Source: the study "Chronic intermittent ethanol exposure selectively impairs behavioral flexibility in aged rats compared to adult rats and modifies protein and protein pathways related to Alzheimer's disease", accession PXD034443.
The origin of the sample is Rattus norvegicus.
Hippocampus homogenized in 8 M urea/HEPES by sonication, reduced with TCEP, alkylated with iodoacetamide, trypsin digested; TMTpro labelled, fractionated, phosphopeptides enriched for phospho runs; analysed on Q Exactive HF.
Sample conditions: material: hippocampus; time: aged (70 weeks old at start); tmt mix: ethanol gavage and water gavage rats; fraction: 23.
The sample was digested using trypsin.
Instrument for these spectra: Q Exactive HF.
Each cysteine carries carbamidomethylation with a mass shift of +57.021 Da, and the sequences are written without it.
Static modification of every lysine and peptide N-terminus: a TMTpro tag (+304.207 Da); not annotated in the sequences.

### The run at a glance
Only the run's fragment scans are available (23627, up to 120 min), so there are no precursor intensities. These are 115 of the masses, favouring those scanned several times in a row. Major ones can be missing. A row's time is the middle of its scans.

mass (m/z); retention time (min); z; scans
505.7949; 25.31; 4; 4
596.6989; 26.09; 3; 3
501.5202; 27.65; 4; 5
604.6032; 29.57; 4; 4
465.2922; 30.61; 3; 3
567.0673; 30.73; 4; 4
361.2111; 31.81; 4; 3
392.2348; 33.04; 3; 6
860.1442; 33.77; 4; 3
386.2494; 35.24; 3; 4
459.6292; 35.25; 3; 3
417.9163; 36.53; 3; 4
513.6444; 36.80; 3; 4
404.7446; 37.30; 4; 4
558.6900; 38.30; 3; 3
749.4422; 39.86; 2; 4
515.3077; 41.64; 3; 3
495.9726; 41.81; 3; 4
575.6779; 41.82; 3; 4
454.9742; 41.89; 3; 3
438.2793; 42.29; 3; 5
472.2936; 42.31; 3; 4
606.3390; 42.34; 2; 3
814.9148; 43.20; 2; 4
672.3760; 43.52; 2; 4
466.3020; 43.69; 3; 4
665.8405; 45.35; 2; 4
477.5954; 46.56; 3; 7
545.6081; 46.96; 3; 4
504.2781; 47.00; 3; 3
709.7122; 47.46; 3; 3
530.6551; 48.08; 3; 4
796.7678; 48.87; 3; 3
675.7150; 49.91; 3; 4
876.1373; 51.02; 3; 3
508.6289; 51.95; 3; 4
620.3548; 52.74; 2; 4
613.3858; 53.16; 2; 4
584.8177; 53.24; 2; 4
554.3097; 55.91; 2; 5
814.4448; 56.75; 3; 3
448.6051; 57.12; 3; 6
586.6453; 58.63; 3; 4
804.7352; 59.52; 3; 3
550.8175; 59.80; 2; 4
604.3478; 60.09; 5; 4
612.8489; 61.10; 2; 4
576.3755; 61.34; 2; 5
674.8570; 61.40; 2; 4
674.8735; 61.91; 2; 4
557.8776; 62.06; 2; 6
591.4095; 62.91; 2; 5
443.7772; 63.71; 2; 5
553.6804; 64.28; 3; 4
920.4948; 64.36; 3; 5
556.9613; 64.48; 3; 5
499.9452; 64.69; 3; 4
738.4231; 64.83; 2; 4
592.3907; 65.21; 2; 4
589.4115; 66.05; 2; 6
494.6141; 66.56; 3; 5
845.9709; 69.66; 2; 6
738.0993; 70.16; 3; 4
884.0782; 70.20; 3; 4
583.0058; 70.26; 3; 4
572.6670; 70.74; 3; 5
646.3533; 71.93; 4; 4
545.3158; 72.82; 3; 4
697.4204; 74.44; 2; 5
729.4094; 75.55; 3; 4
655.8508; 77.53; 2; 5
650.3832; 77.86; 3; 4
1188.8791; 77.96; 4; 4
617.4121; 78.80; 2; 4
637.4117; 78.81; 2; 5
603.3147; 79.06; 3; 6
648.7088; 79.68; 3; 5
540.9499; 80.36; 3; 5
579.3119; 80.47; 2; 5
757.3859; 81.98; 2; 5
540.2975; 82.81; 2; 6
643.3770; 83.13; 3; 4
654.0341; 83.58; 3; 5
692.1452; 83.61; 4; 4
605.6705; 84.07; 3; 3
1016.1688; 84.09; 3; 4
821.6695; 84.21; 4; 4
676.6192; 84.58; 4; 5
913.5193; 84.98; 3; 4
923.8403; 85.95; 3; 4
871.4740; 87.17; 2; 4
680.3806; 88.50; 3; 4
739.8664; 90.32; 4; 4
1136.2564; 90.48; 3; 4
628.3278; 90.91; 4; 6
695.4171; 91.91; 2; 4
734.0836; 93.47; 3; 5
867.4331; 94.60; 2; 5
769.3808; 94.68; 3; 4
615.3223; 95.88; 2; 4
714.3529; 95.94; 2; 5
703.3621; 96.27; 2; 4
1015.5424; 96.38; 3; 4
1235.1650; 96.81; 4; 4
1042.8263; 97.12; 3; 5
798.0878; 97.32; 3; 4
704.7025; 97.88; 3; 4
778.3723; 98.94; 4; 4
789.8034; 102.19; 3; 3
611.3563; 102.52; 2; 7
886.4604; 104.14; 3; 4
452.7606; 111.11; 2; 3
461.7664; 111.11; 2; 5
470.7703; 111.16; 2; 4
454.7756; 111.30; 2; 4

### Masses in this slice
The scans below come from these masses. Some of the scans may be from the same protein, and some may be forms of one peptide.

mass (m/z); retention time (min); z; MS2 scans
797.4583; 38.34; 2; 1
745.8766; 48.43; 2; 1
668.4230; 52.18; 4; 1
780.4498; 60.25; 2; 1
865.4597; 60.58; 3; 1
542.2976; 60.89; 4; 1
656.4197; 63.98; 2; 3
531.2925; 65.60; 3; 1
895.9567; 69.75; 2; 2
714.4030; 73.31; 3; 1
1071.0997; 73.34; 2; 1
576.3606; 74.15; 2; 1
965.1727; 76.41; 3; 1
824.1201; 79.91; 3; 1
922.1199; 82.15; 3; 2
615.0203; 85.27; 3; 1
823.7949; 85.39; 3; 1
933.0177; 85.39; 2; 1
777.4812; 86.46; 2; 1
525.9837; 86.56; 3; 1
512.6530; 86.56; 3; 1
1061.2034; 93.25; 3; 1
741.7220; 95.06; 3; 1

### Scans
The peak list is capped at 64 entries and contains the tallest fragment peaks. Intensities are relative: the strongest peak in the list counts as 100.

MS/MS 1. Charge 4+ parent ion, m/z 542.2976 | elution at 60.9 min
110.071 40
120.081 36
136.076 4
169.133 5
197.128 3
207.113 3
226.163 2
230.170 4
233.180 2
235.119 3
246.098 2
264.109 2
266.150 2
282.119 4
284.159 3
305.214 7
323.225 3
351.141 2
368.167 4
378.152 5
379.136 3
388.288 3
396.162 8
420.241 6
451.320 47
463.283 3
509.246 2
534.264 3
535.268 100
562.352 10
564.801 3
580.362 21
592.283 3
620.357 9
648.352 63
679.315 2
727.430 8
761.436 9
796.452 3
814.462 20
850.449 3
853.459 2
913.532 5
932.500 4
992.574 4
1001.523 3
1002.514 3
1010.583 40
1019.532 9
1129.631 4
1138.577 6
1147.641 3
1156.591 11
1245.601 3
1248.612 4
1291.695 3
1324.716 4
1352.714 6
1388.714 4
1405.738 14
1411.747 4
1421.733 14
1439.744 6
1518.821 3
Hits:
* DDILNGSHPVSFEK	0.99
Protein: Talin 2 (Tln2, D3ZA84)
Identified fragments: 110.071 is imm(H), 120.081 is imm(F), 169.133 is int(PV-28), 197.128 is int(PV), 226.163 is y1^2+, 235.119 is int(HP), 264.109 is int(GSH-18), 266.150 is int(PVS-18), 282.119 is int(GSH), 284.159 is int(PVS), 305.214 is tag ion, 396.162 is int(NGSH), 420.241 is b1, 451.320 is y1, 535.268 is b2, 562.352 is y2-18, 580.362 is y2, 620.357 is a3, 648.352 is b3, 727.430 is y3, 761.436 is b4, 796.452 is y4-18, 814.462 is y4, 913.532 is y5, 932.500 is b6, 992.574 is y6-18, 1001.523 is b7-18, 1002.514 is b7-17, 1010.583 is y6, 1019.532 is b7, 1129.631 is y7-18, 1138.577 is b8-18, 1147.641 is y7, 1156.591 is b8, 1291.695 is y9, 1324.716 is a10, 1352.714 is b10, 1388.714 is y10-17, 1405.738 is y10, 1411.747 is a11, 1421.733 is b11-18, 1439.744 is b11, 1518.821 is y11

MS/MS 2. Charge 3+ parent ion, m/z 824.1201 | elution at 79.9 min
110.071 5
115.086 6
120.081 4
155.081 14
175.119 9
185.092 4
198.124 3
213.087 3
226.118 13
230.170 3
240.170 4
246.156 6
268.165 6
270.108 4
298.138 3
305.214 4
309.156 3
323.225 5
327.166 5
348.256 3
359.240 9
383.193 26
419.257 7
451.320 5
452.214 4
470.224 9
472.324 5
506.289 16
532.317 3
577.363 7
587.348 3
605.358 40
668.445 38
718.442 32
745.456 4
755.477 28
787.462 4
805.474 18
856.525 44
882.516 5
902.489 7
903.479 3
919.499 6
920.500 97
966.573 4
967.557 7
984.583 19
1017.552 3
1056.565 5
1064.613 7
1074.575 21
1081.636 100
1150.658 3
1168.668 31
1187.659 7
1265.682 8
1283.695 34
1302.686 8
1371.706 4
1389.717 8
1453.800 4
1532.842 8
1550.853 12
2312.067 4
Hits:
* NSVLSDPGLDSPQTSPVILAR	0.99
Protein: Rho guanine nucleotide exchange factor 11 (Arhgef11, Q9ES67)
Identified fragments: 155.081 is int(PG), 175.119 is y1, 185.092 is int(SP), 198.124 is int(PQ-28), 213.087 is int(DP), 226.118 is int(PQ), 246.156 is y2, 268.165 is int(PGL), 270.108 is int(DPG), 305.214 is tag ion, 309.156 is int(PQT-18), 327.166 is int(PQT), 359.240 is y3, 383.193 is int(DPGL), 419.257 is b1, 470.224 is int(PGLDS), 472.324 is y4, 506.289 is b2, 532.317 is y10-18^2+, 577.363 is a3, 587.348 is b3-18, 605.358 is b3, 668.445 is y6, 718.442 is b4, 755.477 is y7, 787.462 is b5-18, 805.474 is b5, 856.525 is y8, 902.489 is b6-18, 903.479 is b6-17, 920.500 is b6, 966.573 is y9-18, 967.557 is y9-17, 984.583 is y9, 1017.552 is b7, 1056.565 is b8-18, 1064.613 is y10-17, 1074.575 is b8, 1081.636 is y10, 1150.658 is y11-18, 1168.668 is y11, 1187.659 is b9, 1265.682 is y12-18, 1283.695 is y12, 1302.686 is b10, 1371.706 is b11-18, 1389.717 is b11, 1453.800 is y14, 1532.842 is y15-18, 1550.853 is y15

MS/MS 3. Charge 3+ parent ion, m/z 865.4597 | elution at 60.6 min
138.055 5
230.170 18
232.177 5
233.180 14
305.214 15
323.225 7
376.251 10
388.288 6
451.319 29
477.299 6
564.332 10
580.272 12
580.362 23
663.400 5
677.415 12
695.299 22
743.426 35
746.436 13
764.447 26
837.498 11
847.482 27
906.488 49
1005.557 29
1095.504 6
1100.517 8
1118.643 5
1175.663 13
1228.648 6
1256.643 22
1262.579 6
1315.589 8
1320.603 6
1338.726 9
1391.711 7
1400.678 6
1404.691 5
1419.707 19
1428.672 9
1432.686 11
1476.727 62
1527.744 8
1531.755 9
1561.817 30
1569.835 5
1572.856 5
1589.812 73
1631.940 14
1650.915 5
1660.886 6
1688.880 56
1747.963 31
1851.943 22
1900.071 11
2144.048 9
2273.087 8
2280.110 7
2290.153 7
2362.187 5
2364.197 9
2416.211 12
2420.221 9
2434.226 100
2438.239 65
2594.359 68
Hits:
* CDDKEYGIVYYEK	0.99
Protein: Phosphatidylinositol 3-kinase catalytic subunit type 3 (Pik3c3, O88763)
Identified fragments: 305.214 is tag ion, 451.319 is y1, 580.272 is b2, 580.362 is y2, 695.299 is b3, 743.426 is y3, 906.488 is y4, 1005.557 is y5, 1118.643 is y6, 1175.663 is y7, 1228.648 is a5, 1256.643 is b5, 1338.726 is y8, 1391.711 is a6, 1419.707 is b6, 1476.727 is b7, 1561.817 is a8, 1589.812 is b8, 1660.886 is a9, 1688.880 is b9, 1851.943 is b10, 1900.071 is y10, 2144.048 is b12, 2594.359 is precursor

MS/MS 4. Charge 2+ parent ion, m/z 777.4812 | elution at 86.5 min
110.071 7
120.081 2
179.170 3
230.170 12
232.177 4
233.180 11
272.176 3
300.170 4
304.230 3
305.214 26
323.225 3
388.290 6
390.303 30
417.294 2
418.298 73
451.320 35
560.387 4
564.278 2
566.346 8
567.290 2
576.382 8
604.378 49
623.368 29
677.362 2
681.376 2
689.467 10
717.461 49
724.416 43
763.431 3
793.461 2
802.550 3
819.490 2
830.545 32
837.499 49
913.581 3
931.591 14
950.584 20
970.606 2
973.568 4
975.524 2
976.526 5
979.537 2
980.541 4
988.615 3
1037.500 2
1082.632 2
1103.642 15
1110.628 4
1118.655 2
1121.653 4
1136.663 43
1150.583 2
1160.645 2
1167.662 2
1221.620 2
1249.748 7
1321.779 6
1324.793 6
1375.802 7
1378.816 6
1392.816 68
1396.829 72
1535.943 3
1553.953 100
Hits:
* IWILTGDK	0.99
Protein: Phospholipid-transporting ATPase (Atp8a1, A6JDA0)
Identified fragments: 272.176 is int(WI-28), 300.170 is int(WI), 305.214 is tag ion, 390.303 is a1, 418.298 is b1, 451.320 is y1, 566.346 is y2, 576.382 is a2, 604.378 is b2, 623.368 is y3, 689.467 is a3, 717.461 is b3, 724.416 is y4, 802.550 is a4, 819.490 is y5-18, 830.545 is b4, 837.499 is y5, 913.581 is b5-18, 931.591 is b5, 950.584 is y6, 970.606 is b6-18, 988.615 is b6, 1103.642 is b7, 1118.655 is y7-18, 1136.663 is y7, 1553.953 is precursor

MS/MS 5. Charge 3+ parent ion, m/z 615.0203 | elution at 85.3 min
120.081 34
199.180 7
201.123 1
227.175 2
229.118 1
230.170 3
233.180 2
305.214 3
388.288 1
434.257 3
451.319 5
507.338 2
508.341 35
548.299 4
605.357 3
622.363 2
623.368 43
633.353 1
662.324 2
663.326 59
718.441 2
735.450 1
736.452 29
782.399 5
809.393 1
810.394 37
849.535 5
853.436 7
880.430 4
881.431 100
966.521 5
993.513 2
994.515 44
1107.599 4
Hits:
* ENDFALIIDGK	0.99
Protein: Phospholipid-transporting ATPase (Atp8a1, A6JDA0)
Identified fragments: 120.081 is imm(F), 199.180 is int(LI-28), 201.123 is int(ID-28), 227.175 is int(LI), 229.118 is int(ID), 305.214 is tag ion, 434.257 is b1, 451.319 is y1, 508.341 is y2, 548.299 is b2, 605.357 is y3-18, 623.368 is y3, 663.326 is b3, 718.441 is y4-18, 736.452 is y4, 782.399 is a4, 810.394 is b4, 849.535 is y5, 853.436 is a5, 881.431 is b5, 966.521 is a6, 994.515 is b6, 1107.599 is b7

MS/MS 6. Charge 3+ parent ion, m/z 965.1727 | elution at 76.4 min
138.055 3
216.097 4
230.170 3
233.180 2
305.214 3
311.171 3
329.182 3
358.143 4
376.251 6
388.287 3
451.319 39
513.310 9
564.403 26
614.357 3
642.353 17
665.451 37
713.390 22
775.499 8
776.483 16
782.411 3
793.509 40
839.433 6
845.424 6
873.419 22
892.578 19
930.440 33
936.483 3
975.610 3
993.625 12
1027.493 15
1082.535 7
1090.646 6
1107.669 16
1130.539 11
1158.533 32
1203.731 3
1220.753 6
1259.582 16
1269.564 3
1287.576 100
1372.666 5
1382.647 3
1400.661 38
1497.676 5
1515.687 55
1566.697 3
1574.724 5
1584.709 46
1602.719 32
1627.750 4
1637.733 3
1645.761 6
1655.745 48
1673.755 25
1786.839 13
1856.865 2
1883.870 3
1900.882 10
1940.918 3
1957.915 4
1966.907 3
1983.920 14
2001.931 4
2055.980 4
Hits:
* AHEACGPMEIDSALNTVQTLK	0.99
Protein: Talin 2 (Tln2, D3ZA84)
Identified fragments: 216.097 is int(NT), 305.214 is tag ion, 311.171 is int(LNT-18), 329.182 is int(LNT), 358.143 is int(PME), 376.251 is b1, 451.319 is y1, 513.310 is b2, 564.403 is y2, 614.357 is a3, 642.353 is b3, 665.451 is y3, 713.390 is b4, 775.499 is y4-18, 776.483 is y4-17, 793.509 is y4, 845.424 is a5, 873.419 is b5, 892.578 is y5, 930.440 is b6, 975.610 is y6-18, 993.625 is y6, 1027.493 is b7, 1090.646 is y7-17, 1107.669 is y7, 1130.539 is a8, 1158.533 is b8, 1203.731 is y8-17, 1220.753 is y8, 1259.582 is a9, 1269.564 is b9-18, 1287.576 is b9, 1372.666 is a10, 1382.647 is b10-18, 1400.661 is b10, 1497.676 is b11-18, 1515.687 is b11, 1574.724 is a12, 1584.709 is b12-18, 1602.719 is b12, 1645.761 is a13, 1655.745 is b13-18, 1673.755 is b13, 1786.839 is b14, 1883.870 is b15-17, 1900.882 is b15, 1983.920 is b16-18, 2001.931 is b16

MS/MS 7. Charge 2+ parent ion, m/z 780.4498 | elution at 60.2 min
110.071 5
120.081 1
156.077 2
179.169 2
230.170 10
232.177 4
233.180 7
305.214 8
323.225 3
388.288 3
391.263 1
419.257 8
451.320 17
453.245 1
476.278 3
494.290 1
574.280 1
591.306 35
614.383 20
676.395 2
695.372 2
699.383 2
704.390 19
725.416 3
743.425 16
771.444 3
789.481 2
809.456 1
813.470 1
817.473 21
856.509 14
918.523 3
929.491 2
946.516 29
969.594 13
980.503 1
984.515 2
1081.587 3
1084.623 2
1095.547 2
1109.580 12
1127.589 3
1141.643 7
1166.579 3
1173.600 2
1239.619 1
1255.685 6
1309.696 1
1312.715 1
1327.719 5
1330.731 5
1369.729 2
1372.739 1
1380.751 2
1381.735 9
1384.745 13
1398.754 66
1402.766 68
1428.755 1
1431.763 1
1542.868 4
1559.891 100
Hits:
* NGDILEYK	0.99
Protein: Talin 2 (Tln2, D3ZA84)
Identified fragments: 305.214 is tag ion, 391.263 is a1, 419.257 is b1, 451.320 is y1, 476.278 is b2, 574.280 is b3-17, 591.306 is b3, 614.383 is y2, 676.395 is a4, 704.390 is b4, 725.416 is y3-18, 743.425 is y3, 771.444 is precursor-18^2+, 789.481 is a5, 817.473 is b5, 856.509 is y4, 918.523 is a6, 929.491 is b6-17, 946.516 is b6, 969.594 is y5, 1081.587 is a7, 1084.623 is y6, 1109.580 is b7, 1141.643 is y7, 1559.891 is precursor

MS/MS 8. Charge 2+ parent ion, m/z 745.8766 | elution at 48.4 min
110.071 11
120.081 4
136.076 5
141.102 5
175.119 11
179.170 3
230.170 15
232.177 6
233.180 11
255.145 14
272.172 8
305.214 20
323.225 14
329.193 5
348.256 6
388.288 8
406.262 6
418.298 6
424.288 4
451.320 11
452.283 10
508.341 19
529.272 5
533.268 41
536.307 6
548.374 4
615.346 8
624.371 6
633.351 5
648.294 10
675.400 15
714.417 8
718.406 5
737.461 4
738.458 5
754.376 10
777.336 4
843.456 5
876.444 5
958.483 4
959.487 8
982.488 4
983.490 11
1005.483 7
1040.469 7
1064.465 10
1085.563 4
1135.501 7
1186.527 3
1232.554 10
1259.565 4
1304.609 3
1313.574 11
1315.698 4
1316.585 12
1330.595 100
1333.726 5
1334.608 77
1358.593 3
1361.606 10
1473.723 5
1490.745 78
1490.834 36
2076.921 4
Hits:
* FYVEDSSSPR	0.99
Protein: Receptor-type tyrosine-protein phosphatase gamma (Ptprg, F1LP13)
Identified fragments: 120.081 is imm(F), 136.076 is imm(Y), 175.119 is y1, 255.145 is y2-17, 272.172 is y2, 305.214 is tag ion, 424.288 is a1, 452.283 is b1, 533.268 is y5, 615.346 is b2, 648.294 is y6, 714.417 is b3, 777.336 is y7, 843.456 is b4, 958.483 is b5, 1490.745 is precursor

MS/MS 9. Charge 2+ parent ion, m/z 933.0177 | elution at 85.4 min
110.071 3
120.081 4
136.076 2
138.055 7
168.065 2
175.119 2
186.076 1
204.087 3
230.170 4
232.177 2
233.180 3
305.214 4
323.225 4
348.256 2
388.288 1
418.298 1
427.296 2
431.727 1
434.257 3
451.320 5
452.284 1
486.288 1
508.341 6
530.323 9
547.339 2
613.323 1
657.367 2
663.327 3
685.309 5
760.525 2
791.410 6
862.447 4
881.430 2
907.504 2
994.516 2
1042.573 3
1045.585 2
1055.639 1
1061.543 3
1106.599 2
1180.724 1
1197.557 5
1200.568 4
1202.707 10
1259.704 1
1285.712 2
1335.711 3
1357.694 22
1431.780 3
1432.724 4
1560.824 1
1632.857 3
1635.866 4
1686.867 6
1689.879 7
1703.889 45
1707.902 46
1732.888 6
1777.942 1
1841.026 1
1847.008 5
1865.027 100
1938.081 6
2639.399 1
Relative to scan 5, the neutral mass is about 21.98 Da heavier. Shared peaks include scan 5's b1, b3, b5, b6, y1 and y2.
Hits:
* ENDFALIIDGK, carrying a sodium ion in place of a proton (+21.982 Da) at an undetermined site	0.90
Protein: Phospholipid-transporting ATPase (Atp8a1, A6JDA0)
Identified fragments: 120.081 is imm(F), 305.214 is tag ion, 434.257 is b1, 451.320 is y1, 508.341 is y2, 663.327 is b3, 881.430 is b5, 994.516 is b6, 1055.639 is y7, 1202.707 is y8, 1357.694 is b9, 1431.780 is y10, 1865.027 is precursor

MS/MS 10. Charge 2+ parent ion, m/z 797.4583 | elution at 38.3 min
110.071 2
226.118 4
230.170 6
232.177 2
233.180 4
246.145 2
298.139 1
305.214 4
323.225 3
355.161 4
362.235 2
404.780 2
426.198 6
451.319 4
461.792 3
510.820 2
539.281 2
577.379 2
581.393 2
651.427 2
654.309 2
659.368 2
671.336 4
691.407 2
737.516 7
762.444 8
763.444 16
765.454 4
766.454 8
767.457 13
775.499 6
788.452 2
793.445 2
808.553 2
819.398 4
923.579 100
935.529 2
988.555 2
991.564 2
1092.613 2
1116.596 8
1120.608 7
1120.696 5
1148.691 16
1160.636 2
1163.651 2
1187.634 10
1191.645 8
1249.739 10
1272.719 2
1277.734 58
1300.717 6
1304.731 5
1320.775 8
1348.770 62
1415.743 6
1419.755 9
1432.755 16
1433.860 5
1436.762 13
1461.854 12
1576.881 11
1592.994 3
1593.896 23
Hits:
* KADPQEAIN	0.99
Protein: Alpha-soluble NSF attachment protein (Napa, P54921) (or a close relative)
Identified fragments: 226.118 is int(PQ), 246.145 is y2, 305.214 is tag ion, 355.161 is int(PQE), 426.198 is int(PQEA), 510.820 is b4^2+, 539.281 is int(PQEAI), 654.309 is y6-17, 671.336 is y6, 737.516 is b1, 788.452 is precursor-18^2+, 808.553 is b2, 923.579 is b3, 1120.696 is a5, 1148.691 is b5, 1249.739 is a6, 1277.734 is b6, 1320.775 is a7, 1348.770 is b7, 1433.860 is a8, 1461.854 is b8

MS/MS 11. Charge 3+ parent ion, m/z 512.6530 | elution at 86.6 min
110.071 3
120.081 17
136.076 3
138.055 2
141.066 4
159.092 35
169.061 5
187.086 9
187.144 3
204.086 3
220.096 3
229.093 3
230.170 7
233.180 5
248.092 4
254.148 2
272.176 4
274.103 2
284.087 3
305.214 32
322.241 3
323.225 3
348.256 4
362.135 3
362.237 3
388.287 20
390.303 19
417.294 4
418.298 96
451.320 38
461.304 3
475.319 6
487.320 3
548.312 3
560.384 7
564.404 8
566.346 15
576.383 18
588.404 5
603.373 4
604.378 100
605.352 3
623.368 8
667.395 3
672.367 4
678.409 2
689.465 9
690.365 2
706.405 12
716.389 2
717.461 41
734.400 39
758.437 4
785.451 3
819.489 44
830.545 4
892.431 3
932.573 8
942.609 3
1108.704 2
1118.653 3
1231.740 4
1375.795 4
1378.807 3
Against scan 4, the neutral mass is about 18.01 Da lighter. Recurring here: scan 4's b1, b2, b3, b4, y1, y2 and y3. Shifted by that mass: scan 4's y4 to 706.405, y5 to 819.489, y6 to 932.573, y7 to 1118.653.
Hits:
* IWILT[-18.0106]GDK	0.90
Protein: Phospholipid-transporting ATPase (Atp8a1, A6JDA0)
Identified fragments: 141.066 is int(T[-18.0106]G), 159.092 is imm(W), 254.148 is int(LT[-18.0106]G), 305.214 is tag ion, 390.303 is a1, 418.298 is b1, 451.320 is y1, 566.346 is y2, 576.383 is a2, 604.378 is b2, 605.352 is y3-18, 623.368 is y3, 689.465 is a3, 706.405 is y4, 717.461 is b3, 819.489 is y5, 830.545 is b4, 932.573 is y6, 1118.653 is y7

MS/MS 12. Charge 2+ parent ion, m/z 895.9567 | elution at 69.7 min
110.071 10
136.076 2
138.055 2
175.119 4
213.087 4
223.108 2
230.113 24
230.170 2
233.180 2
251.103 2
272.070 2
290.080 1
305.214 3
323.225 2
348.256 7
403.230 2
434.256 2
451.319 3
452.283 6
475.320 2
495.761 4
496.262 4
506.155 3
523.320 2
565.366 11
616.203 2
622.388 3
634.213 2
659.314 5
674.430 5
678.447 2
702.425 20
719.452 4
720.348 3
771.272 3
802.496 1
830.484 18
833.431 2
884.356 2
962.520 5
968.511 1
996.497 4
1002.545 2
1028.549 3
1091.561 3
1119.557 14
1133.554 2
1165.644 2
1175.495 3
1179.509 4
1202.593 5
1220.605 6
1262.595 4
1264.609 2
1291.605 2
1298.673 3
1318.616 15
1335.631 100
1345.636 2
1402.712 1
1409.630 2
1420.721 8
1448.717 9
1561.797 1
Hits:
* FLHQCETDIIPN	0.99
Protein: Mitochondrial import inner membrane translocase subunit TIM44 (Timm44, O35094)
Identified fragments: 110.071 is imm(H), 213.087 is y2-17, 230.113 is y2, 272.070 is int(CE-18), 290.080 is int(CE), 305.214 is tag ion, 452.283 is b1, 506.155 is int(CETD), 565.366 is b2, 659.314 is b8-18^2+, 674.430 is a3, 702.425 is b3, 830.484 is b4, 1091.561 is a6, 1119.557 is b6, 1202.593 is b7-18, 1220.605 is b7, 1318.616 is b8-17, 1335.631 is b8, 1420.721 is a9, 1448.717 is b9, 1561.797 is b10

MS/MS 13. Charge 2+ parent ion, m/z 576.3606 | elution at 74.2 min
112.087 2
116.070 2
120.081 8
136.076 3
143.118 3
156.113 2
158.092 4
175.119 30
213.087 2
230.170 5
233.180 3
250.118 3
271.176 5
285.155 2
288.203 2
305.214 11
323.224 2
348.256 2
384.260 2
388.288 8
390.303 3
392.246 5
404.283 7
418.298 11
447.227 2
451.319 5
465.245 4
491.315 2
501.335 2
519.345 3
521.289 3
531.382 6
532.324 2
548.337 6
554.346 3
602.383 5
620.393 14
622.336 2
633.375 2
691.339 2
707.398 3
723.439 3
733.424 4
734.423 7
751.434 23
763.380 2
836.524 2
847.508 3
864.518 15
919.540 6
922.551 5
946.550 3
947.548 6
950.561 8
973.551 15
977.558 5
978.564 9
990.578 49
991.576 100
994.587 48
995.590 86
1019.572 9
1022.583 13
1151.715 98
Hits:
* LTTMLLR	0.99
Protein: Alpha-soluble NSF attachment protein (Napa, P54921) (or a close relative)
Identified fragments: 112.087 is imm(R-17), 158.092 is y1-17, 175.119 is y1, 271.176 is y2-17, 288.203 is y2, 305.214 is tag ion, 384.260 is y3-17, 390.303 is a1, 418.298 is b1, 501.335 is b2-18, 519.345 is b2, 532.324 is y4, 602.383 is b3-18, 620.393 is b3, 633.375 is y5, 723.439 is a4, 733.424 is b4-18, 734.423 is y6, 751.434 is b4, 836.524 is a5, 864.518 is b5, 1151.715 is precursor

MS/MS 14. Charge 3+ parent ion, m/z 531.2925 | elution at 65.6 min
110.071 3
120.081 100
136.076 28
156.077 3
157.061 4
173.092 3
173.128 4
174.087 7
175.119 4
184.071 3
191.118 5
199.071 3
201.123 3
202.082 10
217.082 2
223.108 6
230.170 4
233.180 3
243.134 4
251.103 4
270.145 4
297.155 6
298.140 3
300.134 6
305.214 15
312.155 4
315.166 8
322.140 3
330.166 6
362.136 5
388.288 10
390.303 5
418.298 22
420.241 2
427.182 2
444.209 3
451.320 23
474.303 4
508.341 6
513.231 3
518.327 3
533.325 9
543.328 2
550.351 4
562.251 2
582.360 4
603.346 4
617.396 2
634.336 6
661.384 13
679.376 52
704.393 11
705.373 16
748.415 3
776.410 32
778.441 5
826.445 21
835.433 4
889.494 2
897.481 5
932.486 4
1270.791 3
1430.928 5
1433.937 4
Hits: unidentified

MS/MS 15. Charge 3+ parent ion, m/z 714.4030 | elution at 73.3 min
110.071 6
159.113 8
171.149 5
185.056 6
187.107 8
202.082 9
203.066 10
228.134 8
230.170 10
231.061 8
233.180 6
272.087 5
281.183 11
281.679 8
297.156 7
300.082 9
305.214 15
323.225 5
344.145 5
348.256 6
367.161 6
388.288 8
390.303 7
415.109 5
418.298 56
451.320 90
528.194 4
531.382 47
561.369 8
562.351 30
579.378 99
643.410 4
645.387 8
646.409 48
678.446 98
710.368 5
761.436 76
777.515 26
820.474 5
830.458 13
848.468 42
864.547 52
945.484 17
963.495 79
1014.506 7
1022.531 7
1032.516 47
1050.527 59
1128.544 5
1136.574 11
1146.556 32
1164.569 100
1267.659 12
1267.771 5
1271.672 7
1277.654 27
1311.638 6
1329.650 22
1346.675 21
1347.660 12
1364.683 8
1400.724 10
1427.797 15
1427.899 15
Hits:
* ILDDSDSNISVVQK	0.99
Protein: E3 SUMO-protein ligase RanBP2 (Ranbp2, A0A8I5YC36)
Identified fragments: 159.113 is int(SV-28), 185.056 is int(DS-18), 187.107 is int(SV), 202.082 is int(SN), 203.066 is int(DS), 228.134 is int(NI), 231.061 is int(DD), 281.679 is y2-17^2+, 305.214 is tag ion, 344.145 is int(LDD), 390.303 is a1, 418.298 is b1, 451.320 is y1, 531.382 is b2, 561.369 is y2-18, 562.351 is y2-17, 579.378 is y2, 646.409 is b3, 678.446 is y3, 761.436 is b4, 777.515 is y4, 820.474 is a5, 830.458 is b5-18, 848.468 is b5, 864.547 is y5, 945.484 is b6-18, 963.495 is b6, 1022.531 is a7, 1032.516 is b7-18, 1050.527 is b7, 1136.574 is a8, 1146.556 is b8-18, 1164.569 is b8, 1277.654 is b9, 1346.675 is b10-18, 1347.660 is b10-17, 1364.683 is b10

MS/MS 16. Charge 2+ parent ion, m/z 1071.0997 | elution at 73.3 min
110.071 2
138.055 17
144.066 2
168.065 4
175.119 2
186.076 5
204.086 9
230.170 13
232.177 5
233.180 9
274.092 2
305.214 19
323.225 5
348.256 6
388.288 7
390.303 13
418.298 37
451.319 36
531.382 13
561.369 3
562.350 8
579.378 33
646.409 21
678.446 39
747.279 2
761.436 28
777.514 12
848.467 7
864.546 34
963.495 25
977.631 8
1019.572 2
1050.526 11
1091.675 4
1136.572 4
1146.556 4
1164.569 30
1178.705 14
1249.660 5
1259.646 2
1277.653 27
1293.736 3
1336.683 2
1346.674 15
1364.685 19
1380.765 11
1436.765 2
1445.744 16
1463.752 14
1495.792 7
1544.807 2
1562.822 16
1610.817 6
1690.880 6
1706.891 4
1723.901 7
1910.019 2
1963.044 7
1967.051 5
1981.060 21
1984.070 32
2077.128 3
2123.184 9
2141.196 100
The same neutral mass as scan 15, at another charge and at about the same time. Shared peaks include that scan's b8, b9, b10, y1, y2, y3, y4 and y5.
Hits:
* ILDDSDSNISVVQK	0.99
Protein: E3 SUMO-protein ligase RanBP2 (Ranbp2, A0A8I5YC36)
Identified fragments: 305.214 is tag ion, 390.303 is a1, 418.298 is b1, 451.319 is y1, 531.382 is b2, 561.369 is y2-18, 562.350 is y2-17, 579.378 is y2, 646.409 is b3, 678.446 is y3, 761.436 is b4, 777.514 is y4, 848.467 is b5, 864.546 is y5, 963.495 is b6, 977.631 is y6, 1050.526 is b7, 1091.675 is y7, 1136.572 is a8, 1146.556 is b8-18, 1164.569 is b8, 1178.705 is y8, 1249.660 is a9, 1259.646 is b9-18, 1277.653 is b9, 1293.736 is y9, 1336.683 is a10, 1346.674 is b10-18, 1364.685 is b10, 1380.765 is y10, 1445.744 is b11-18, 1463.752 is b11, 1495.792 is y11, 1544.807 is b12-18, 1562.822 is b12, 1610.817 is y12, 1690.880 is b13, 1723.901 is y13, 2141.196 is precursor

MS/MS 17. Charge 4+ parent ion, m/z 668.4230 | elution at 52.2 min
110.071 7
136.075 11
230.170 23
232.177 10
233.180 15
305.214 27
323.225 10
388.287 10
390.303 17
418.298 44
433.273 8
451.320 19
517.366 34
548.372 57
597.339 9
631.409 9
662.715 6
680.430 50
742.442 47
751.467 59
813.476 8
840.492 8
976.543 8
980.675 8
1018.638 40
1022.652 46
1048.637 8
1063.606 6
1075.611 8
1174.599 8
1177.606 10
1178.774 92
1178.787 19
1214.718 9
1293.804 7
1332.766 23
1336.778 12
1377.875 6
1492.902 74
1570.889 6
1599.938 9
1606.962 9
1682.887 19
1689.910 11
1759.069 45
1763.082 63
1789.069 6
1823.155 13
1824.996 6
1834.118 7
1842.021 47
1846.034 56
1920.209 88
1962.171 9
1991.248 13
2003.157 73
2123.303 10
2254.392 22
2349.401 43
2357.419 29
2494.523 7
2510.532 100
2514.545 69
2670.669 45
Hits:
* IVYAPPKDPTKPK	0.99
Protein: Multidrug resistance-associated protein 1 (Abcc1, Q8CG09)
Identified fragments: 136.075 is imm(Y), 305.214 is tag ion, 390.303 is a1, 418.298 is b1, 451.320 is y1, 517.366 is b2, 548.372 is y2, 631.409 is int(PTK), 680.430 is b3, 742.442 is int(PPKD), 751.467 is b4, 980.675 is y3, 1178.774 is y5, 1293.804 is y6, 1377.875 is b7, 1492.902 is b8, 1823.155 is y8, 1920.209 is y9, 1991.248 is y10, 2123.303 is b11, 2670.669 is precursor

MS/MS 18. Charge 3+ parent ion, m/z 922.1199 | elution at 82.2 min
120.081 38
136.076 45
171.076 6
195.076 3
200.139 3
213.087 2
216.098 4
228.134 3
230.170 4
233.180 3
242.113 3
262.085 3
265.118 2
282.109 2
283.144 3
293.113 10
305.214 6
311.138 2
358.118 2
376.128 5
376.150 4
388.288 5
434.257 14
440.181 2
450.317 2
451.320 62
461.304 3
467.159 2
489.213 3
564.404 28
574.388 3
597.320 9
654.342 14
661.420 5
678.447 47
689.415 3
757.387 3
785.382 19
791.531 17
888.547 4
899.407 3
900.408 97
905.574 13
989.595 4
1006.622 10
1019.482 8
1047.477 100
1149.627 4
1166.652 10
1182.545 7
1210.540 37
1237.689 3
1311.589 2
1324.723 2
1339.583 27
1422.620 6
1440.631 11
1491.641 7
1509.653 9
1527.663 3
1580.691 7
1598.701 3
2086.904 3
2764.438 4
Hits:
* EYGMDFYETSACTNLNIK	0.99
Protein: Ras-related protein Rab-15 (Rab15, P35289)
Identified fragments: 120.081 is imm(F), 136.076 is imm(Y), 200.139 is int(NL-28), 216.098 is int(TN), 228.134 is int(NL), 262.085 is int(CT), 265.118 is int(YE-28), 283.144 is int(FY-28), 293.113 is int(YE), 305.214 is tag ion, 311.138 is int(FY), 358.118 is int(CTN-18), 376.128 is int(CTN), 434.257 is b1, 440.181 is int(FYE), 451.320 is y1, 467.159 is int(YGMD), 489.213 is int(CTNL), 564.404 is y2, 597.320 is b2, 654.342 is b3, 661.420 is y3-17, 678.447 is y3, 757.387 is a4, 785.382 is b4, 791.531 is y4, 888.547 is y5-17, 900.408 is b5, 905.574 is y5, 989.595 is y6-17, 1006.622 is y6, 1019.482 is a6, 1047.477 is b6, 1149.627 is y7-17, 1166.652 is y7, 1182.545 is a7, 1210.540 is b7, 1237.689 is y8, 1311.589 is a8, 1324.723 is y9, 1339.583 is b8, 1422.620 is b9-18, 1440.631 is b9, 1509.653 is b10-18, 1527.663 is b10, 1580.691 is b11-18, 1598.701 is b11, 2086.904 is b15

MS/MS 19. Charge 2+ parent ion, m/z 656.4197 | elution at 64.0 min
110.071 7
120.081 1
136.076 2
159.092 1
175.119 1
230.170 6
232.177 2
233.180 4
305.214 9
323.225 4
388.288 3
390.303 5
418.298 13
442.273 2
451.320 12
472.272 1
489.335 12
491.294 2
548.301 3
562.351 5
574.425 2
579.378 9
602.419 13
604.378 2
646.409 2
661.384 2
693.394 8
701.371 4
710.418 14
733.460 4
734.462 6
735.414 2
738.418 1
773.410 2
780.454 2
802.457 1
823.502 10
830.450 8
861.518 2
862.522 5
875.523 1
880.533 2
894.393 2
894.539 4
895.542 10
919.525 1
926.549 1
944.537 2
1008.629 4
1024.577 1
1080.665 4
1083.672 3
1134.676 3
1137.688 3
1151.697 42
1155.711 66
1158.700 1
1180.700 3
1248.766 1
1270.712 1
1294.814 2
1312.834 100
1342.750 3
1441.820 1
Hits: none found

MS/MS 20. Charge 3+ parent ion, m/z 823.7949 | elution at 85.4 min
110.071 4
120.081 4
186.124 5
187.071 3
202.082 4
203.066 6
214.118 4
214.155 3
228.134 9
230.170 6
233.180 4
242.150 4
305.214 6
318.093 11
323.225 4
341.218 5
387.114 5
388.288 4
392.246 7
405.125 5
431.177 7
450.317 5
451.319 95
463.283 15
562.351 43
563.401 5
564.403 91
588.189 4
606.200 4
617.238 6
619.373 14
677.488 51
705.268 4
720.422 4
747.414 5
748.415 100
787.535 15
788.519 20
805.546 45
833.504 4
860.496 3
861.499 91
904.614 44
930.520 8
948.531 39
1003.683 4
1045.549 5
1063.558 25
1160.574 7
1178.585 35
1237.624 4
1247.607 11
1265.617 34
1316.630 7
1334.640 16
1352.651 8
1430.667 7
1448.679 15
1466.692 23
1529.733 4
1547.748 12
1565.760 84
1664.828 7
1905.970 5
Hits:
* SAVGELSDDSSNVVQLIK	0.99
Protein: Integrin beta (Itgb2, A0A9K3Y824)
Identified fragments: 186.124 is int(NV-28), 187.071 is int(GE), 202.082 is int(SN), 203.066 is int(SD), 214.118 is int(NV), 214.155 is int(QL-28), 228.134 is int(VQ), 242.150 is int(QL), 305.214 is tag ion, 318.093 is int(SDD), 341.218 is int(VQL), 392.246 is b1, 405.125 is int(SDDS), 431.177 is int(LSDD), 451.319 is y1, 463.283 is b2, 562.351 is b3, 564.403 is y2, 619.373 is b4, 677.488 is y3, 720.422 is a5, 748.415 is b5, 787.535 is y4-18, 788.519 is y4-17, 805.546 is y4, 833.504 is a6, 861.499 is b6, 904.614 is y5, 930.520 is b7-18, 948.531 is b7, 1003.683 is y6, 1045.549 is b8-18, 1063.558 is b8, 1160.574 is b9-18, 1178.585 is b9, 1237.624 is a10, 1247.607 is b10-18, 1265.617 is b10, 1334.640 is b11-18, 1352.651 is b11, 1448.679 is b12-18, 1466.692 is b12, 1547.748 is b13-18, 1565.760 is b13, 1664.828 is b14, 1905.970 is b16

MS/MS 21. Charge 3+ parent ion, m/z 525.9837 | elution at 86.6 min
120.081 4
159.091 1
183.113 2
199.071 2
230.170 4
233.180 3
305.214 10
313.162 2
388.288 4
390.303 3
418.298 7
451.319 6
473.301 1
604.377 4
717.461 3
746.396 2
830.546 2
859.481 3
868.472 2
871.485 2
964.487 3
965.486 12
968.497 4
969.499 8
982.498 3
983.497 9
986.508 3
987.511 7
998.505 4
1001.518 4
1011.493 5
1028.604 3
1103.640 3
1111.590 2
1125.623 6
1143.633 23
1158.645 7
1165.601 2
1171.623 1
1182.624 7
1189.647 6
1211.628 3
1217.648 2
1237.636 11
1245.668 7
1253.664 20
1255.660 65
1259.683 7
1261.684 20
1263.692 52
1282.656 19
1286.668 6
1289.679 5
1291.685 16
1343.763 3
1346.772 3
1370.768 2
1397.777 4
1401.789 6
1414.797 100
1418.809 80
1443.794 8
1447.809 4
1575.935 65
Hits:
* IWILTGDK, carrying a sodium ion in place of a proton (+21.982 Da) at an undetermined site	0.40
* other	0.60
Protein: Phospholipid-transporting ATPase (Atp8a1, A6JDA0), if the peptide is right
Identified fragments: 159.091 is imm(W), 305.214 is tag ion, 390.303 is a1, 418.298 is b1, 451.319 is y1, 604.377 is b2, 717.461 is b3, 746.396 is y4, 830.546 is b4, 859.481 is y5, 1125.623 is b7, 1158.645 is y7, 1575.935 is precursor

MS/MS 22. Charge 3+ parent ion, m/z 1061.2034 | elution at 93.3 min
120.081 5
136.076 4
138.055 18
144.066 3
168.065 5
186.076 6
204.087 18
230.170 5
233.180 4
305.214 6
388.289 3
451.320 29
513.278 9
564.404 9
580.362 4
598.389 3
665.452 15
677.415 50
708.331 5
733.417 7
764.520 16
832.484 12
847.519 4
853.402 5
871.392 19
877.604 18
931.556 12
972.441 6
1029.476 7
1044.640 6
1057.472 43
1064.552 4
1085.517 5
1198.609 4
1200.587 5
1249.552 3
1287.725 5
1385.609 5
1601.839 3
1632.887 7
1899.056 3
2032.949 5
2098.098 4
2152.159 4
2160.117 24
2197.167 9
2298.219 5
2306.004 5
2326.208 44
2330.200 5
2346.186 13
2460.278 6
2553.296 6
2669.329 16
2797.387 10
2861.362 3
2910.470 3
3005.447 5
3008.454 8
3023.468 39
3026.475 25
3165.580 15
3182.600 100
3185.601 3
Hits:
* CDQYWPTENTEEYGNIIVTLK	0.90
Protein: Receptor-type tyrosine-protein phosphatase gamma (Ptprg, F1LP13)
Identified fragments: 136.076 is imm(Y), 305.214 is tag ion, 451.320 is y1, 564.404 is y2, 665.452 is y3, 708.331 is b3, 764.520 is y4, 871.392 is b4, 877.604 is y5, 1029.476 is a5, 1057.472 is b5

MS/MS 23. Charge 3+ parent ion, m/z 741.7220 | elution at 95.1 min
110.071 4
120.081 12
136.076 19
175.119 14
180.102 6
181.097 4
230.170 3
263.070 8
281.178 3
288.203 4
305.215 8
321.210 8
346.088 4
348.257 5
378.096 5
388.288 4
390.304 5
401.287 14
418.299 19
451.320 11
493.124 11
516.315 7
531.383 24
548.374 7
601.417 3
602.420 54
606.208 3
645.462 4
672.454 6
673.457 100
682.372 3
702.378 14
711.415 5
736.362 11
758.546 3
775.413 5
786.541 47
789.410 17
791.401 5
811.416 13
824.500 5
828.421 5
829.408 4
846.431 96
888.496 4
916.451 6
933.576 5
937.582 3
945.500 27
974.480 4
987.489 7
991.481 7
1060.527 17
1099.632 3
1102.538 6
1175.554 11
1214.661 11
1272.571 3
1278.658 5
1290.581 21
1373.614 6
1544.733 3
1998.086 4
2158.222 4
Hits:
* LLAALM[+15.9949]DDDVGSGEDLLR	0.99
Protein: Talin 2 (Tln2, D3ZA84)
Identified fragments: 175.119 is y1, 263.070 is int(M[+15.9949]D), 288.203 is y2, 305.215 is tag ion, 346.088 is int(DDD), 378.096 is int(M[+15.9949]DD), 390.304 is a1, 401.287 is y3, 418.299 is b1, 493.124 is int(M[+15.9949]DDD), 516.315 is y4, 531.383 is b2, 602.420 is b3, 645.462 is a4, 673.457 is b4, 702.378 is y6, 758.546 is a5, 786.541 is b5, 789.410 is y7, 828.421 is y8-18, 829.408 is y8-17, 846.431 is y8, 933.576 is b6, 945.500 is y9, 1060.527 is y10, 1099.632 is b8-64, 1175.554 is y11, 1214.661 is b9-64, 1272.571 is y12-18, 1278.658 is b9, 1290.581 is y12, 1373.614 is y13-64

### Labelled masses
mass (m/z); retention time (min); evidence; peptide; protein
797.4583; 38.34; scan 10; KADPQEAIN; Napa (or a close relative)
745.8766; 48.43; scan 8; FYVEDSSSPR; Ptprg
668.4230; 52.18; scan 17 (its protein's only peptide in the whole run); IVYAPPKDPTKPK; Abcc1 (rests on one peptide)
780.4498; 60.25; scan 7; NGDILEYK; Tln2
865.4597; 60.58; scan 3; CDDKEYGIVYYEK; Pik3c3
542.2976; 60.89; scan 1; DDILNGSHPVSFEK; Tln2
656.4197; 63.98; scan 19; unassigned; -
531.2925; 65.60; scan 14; unassigned; -
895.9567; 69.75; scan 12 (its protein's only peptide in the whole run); FLHQCETDIIPN; Timm44 (rests on one peptide)
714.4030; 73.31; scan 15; ILDDSDSNISVVQK; Ranbp2
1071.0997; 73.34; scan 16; ILDDSDSNISVVQK; Ranbp2
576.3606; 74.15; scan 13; LTTMLLR; Napa (or a close relative)
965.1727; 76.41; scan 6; AHEACGPMEIDSALNTVQTLK; Tln2
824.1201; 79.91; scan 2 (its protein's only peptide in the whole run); NSVLSDPGLDSPQTSPVILAR; Arhgef11 (rests on one peptide)
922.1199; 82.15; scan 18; EYGMDFYETSACTNLNIK; Rab15
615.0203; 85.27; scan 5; ENDFALIIDGK; Atp8a1
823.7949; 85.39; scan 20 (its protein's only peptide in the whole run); SAVGELSDDSSNVVQLIK; Itgb2 (rests on one peptide)
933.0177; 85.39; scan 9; ENDFALIIDGK, carrying a sodium ion in place of a proton (+21.982 Da) at an undetermined site; Atp8a1
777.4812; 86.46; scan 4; IWILTGDK; Atp8a1
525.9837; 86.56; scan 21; IWILTGDK with a sodium ion in place of a proton (+21.982 Da); the site is not settled (only a guess); Atp8a1, if the peptide is right
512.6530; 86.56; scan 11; IWILT[-18.0106]GDK; Atp8a1
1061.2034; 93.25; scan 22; CDQYWPTENTEEYGNIIVTLK; Ptprg
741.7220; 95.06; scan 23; LLAALM[+15.9949]DDDVGSGEDLLR; Tln2

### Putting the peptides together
- Scans 1, 6, 7 and 23: 4 peptides of Talin 2 (Tln2, D3ZA84). These scans cover residues 79-86, 225-238, 598-615 and 1045-1065 of its 2559 residues.
- Scans 4, 5, 9 and 11: 2 peptides of Phospholipid-transporting ATPase (Atp8a1, A6JDA0). These scans cover residues 666-673 and 722-732 of its 1088 residues. Scan 21 may belong here too.
- Scans 8 and 22: 2 peptides of Receptor-type tyrosine-protein phosphatase gamma (Ptprg, F1LP13). These scans cover residues 797-806 and 958-978 of its 1442 residues.
- Scans 10 and 13: 2 peptides of Alpha-soluble NSF attachment protein (Napa, P54921). These scans cover residues 94-102 and 276-282 of its 295 residues. Each could also come from a close relative.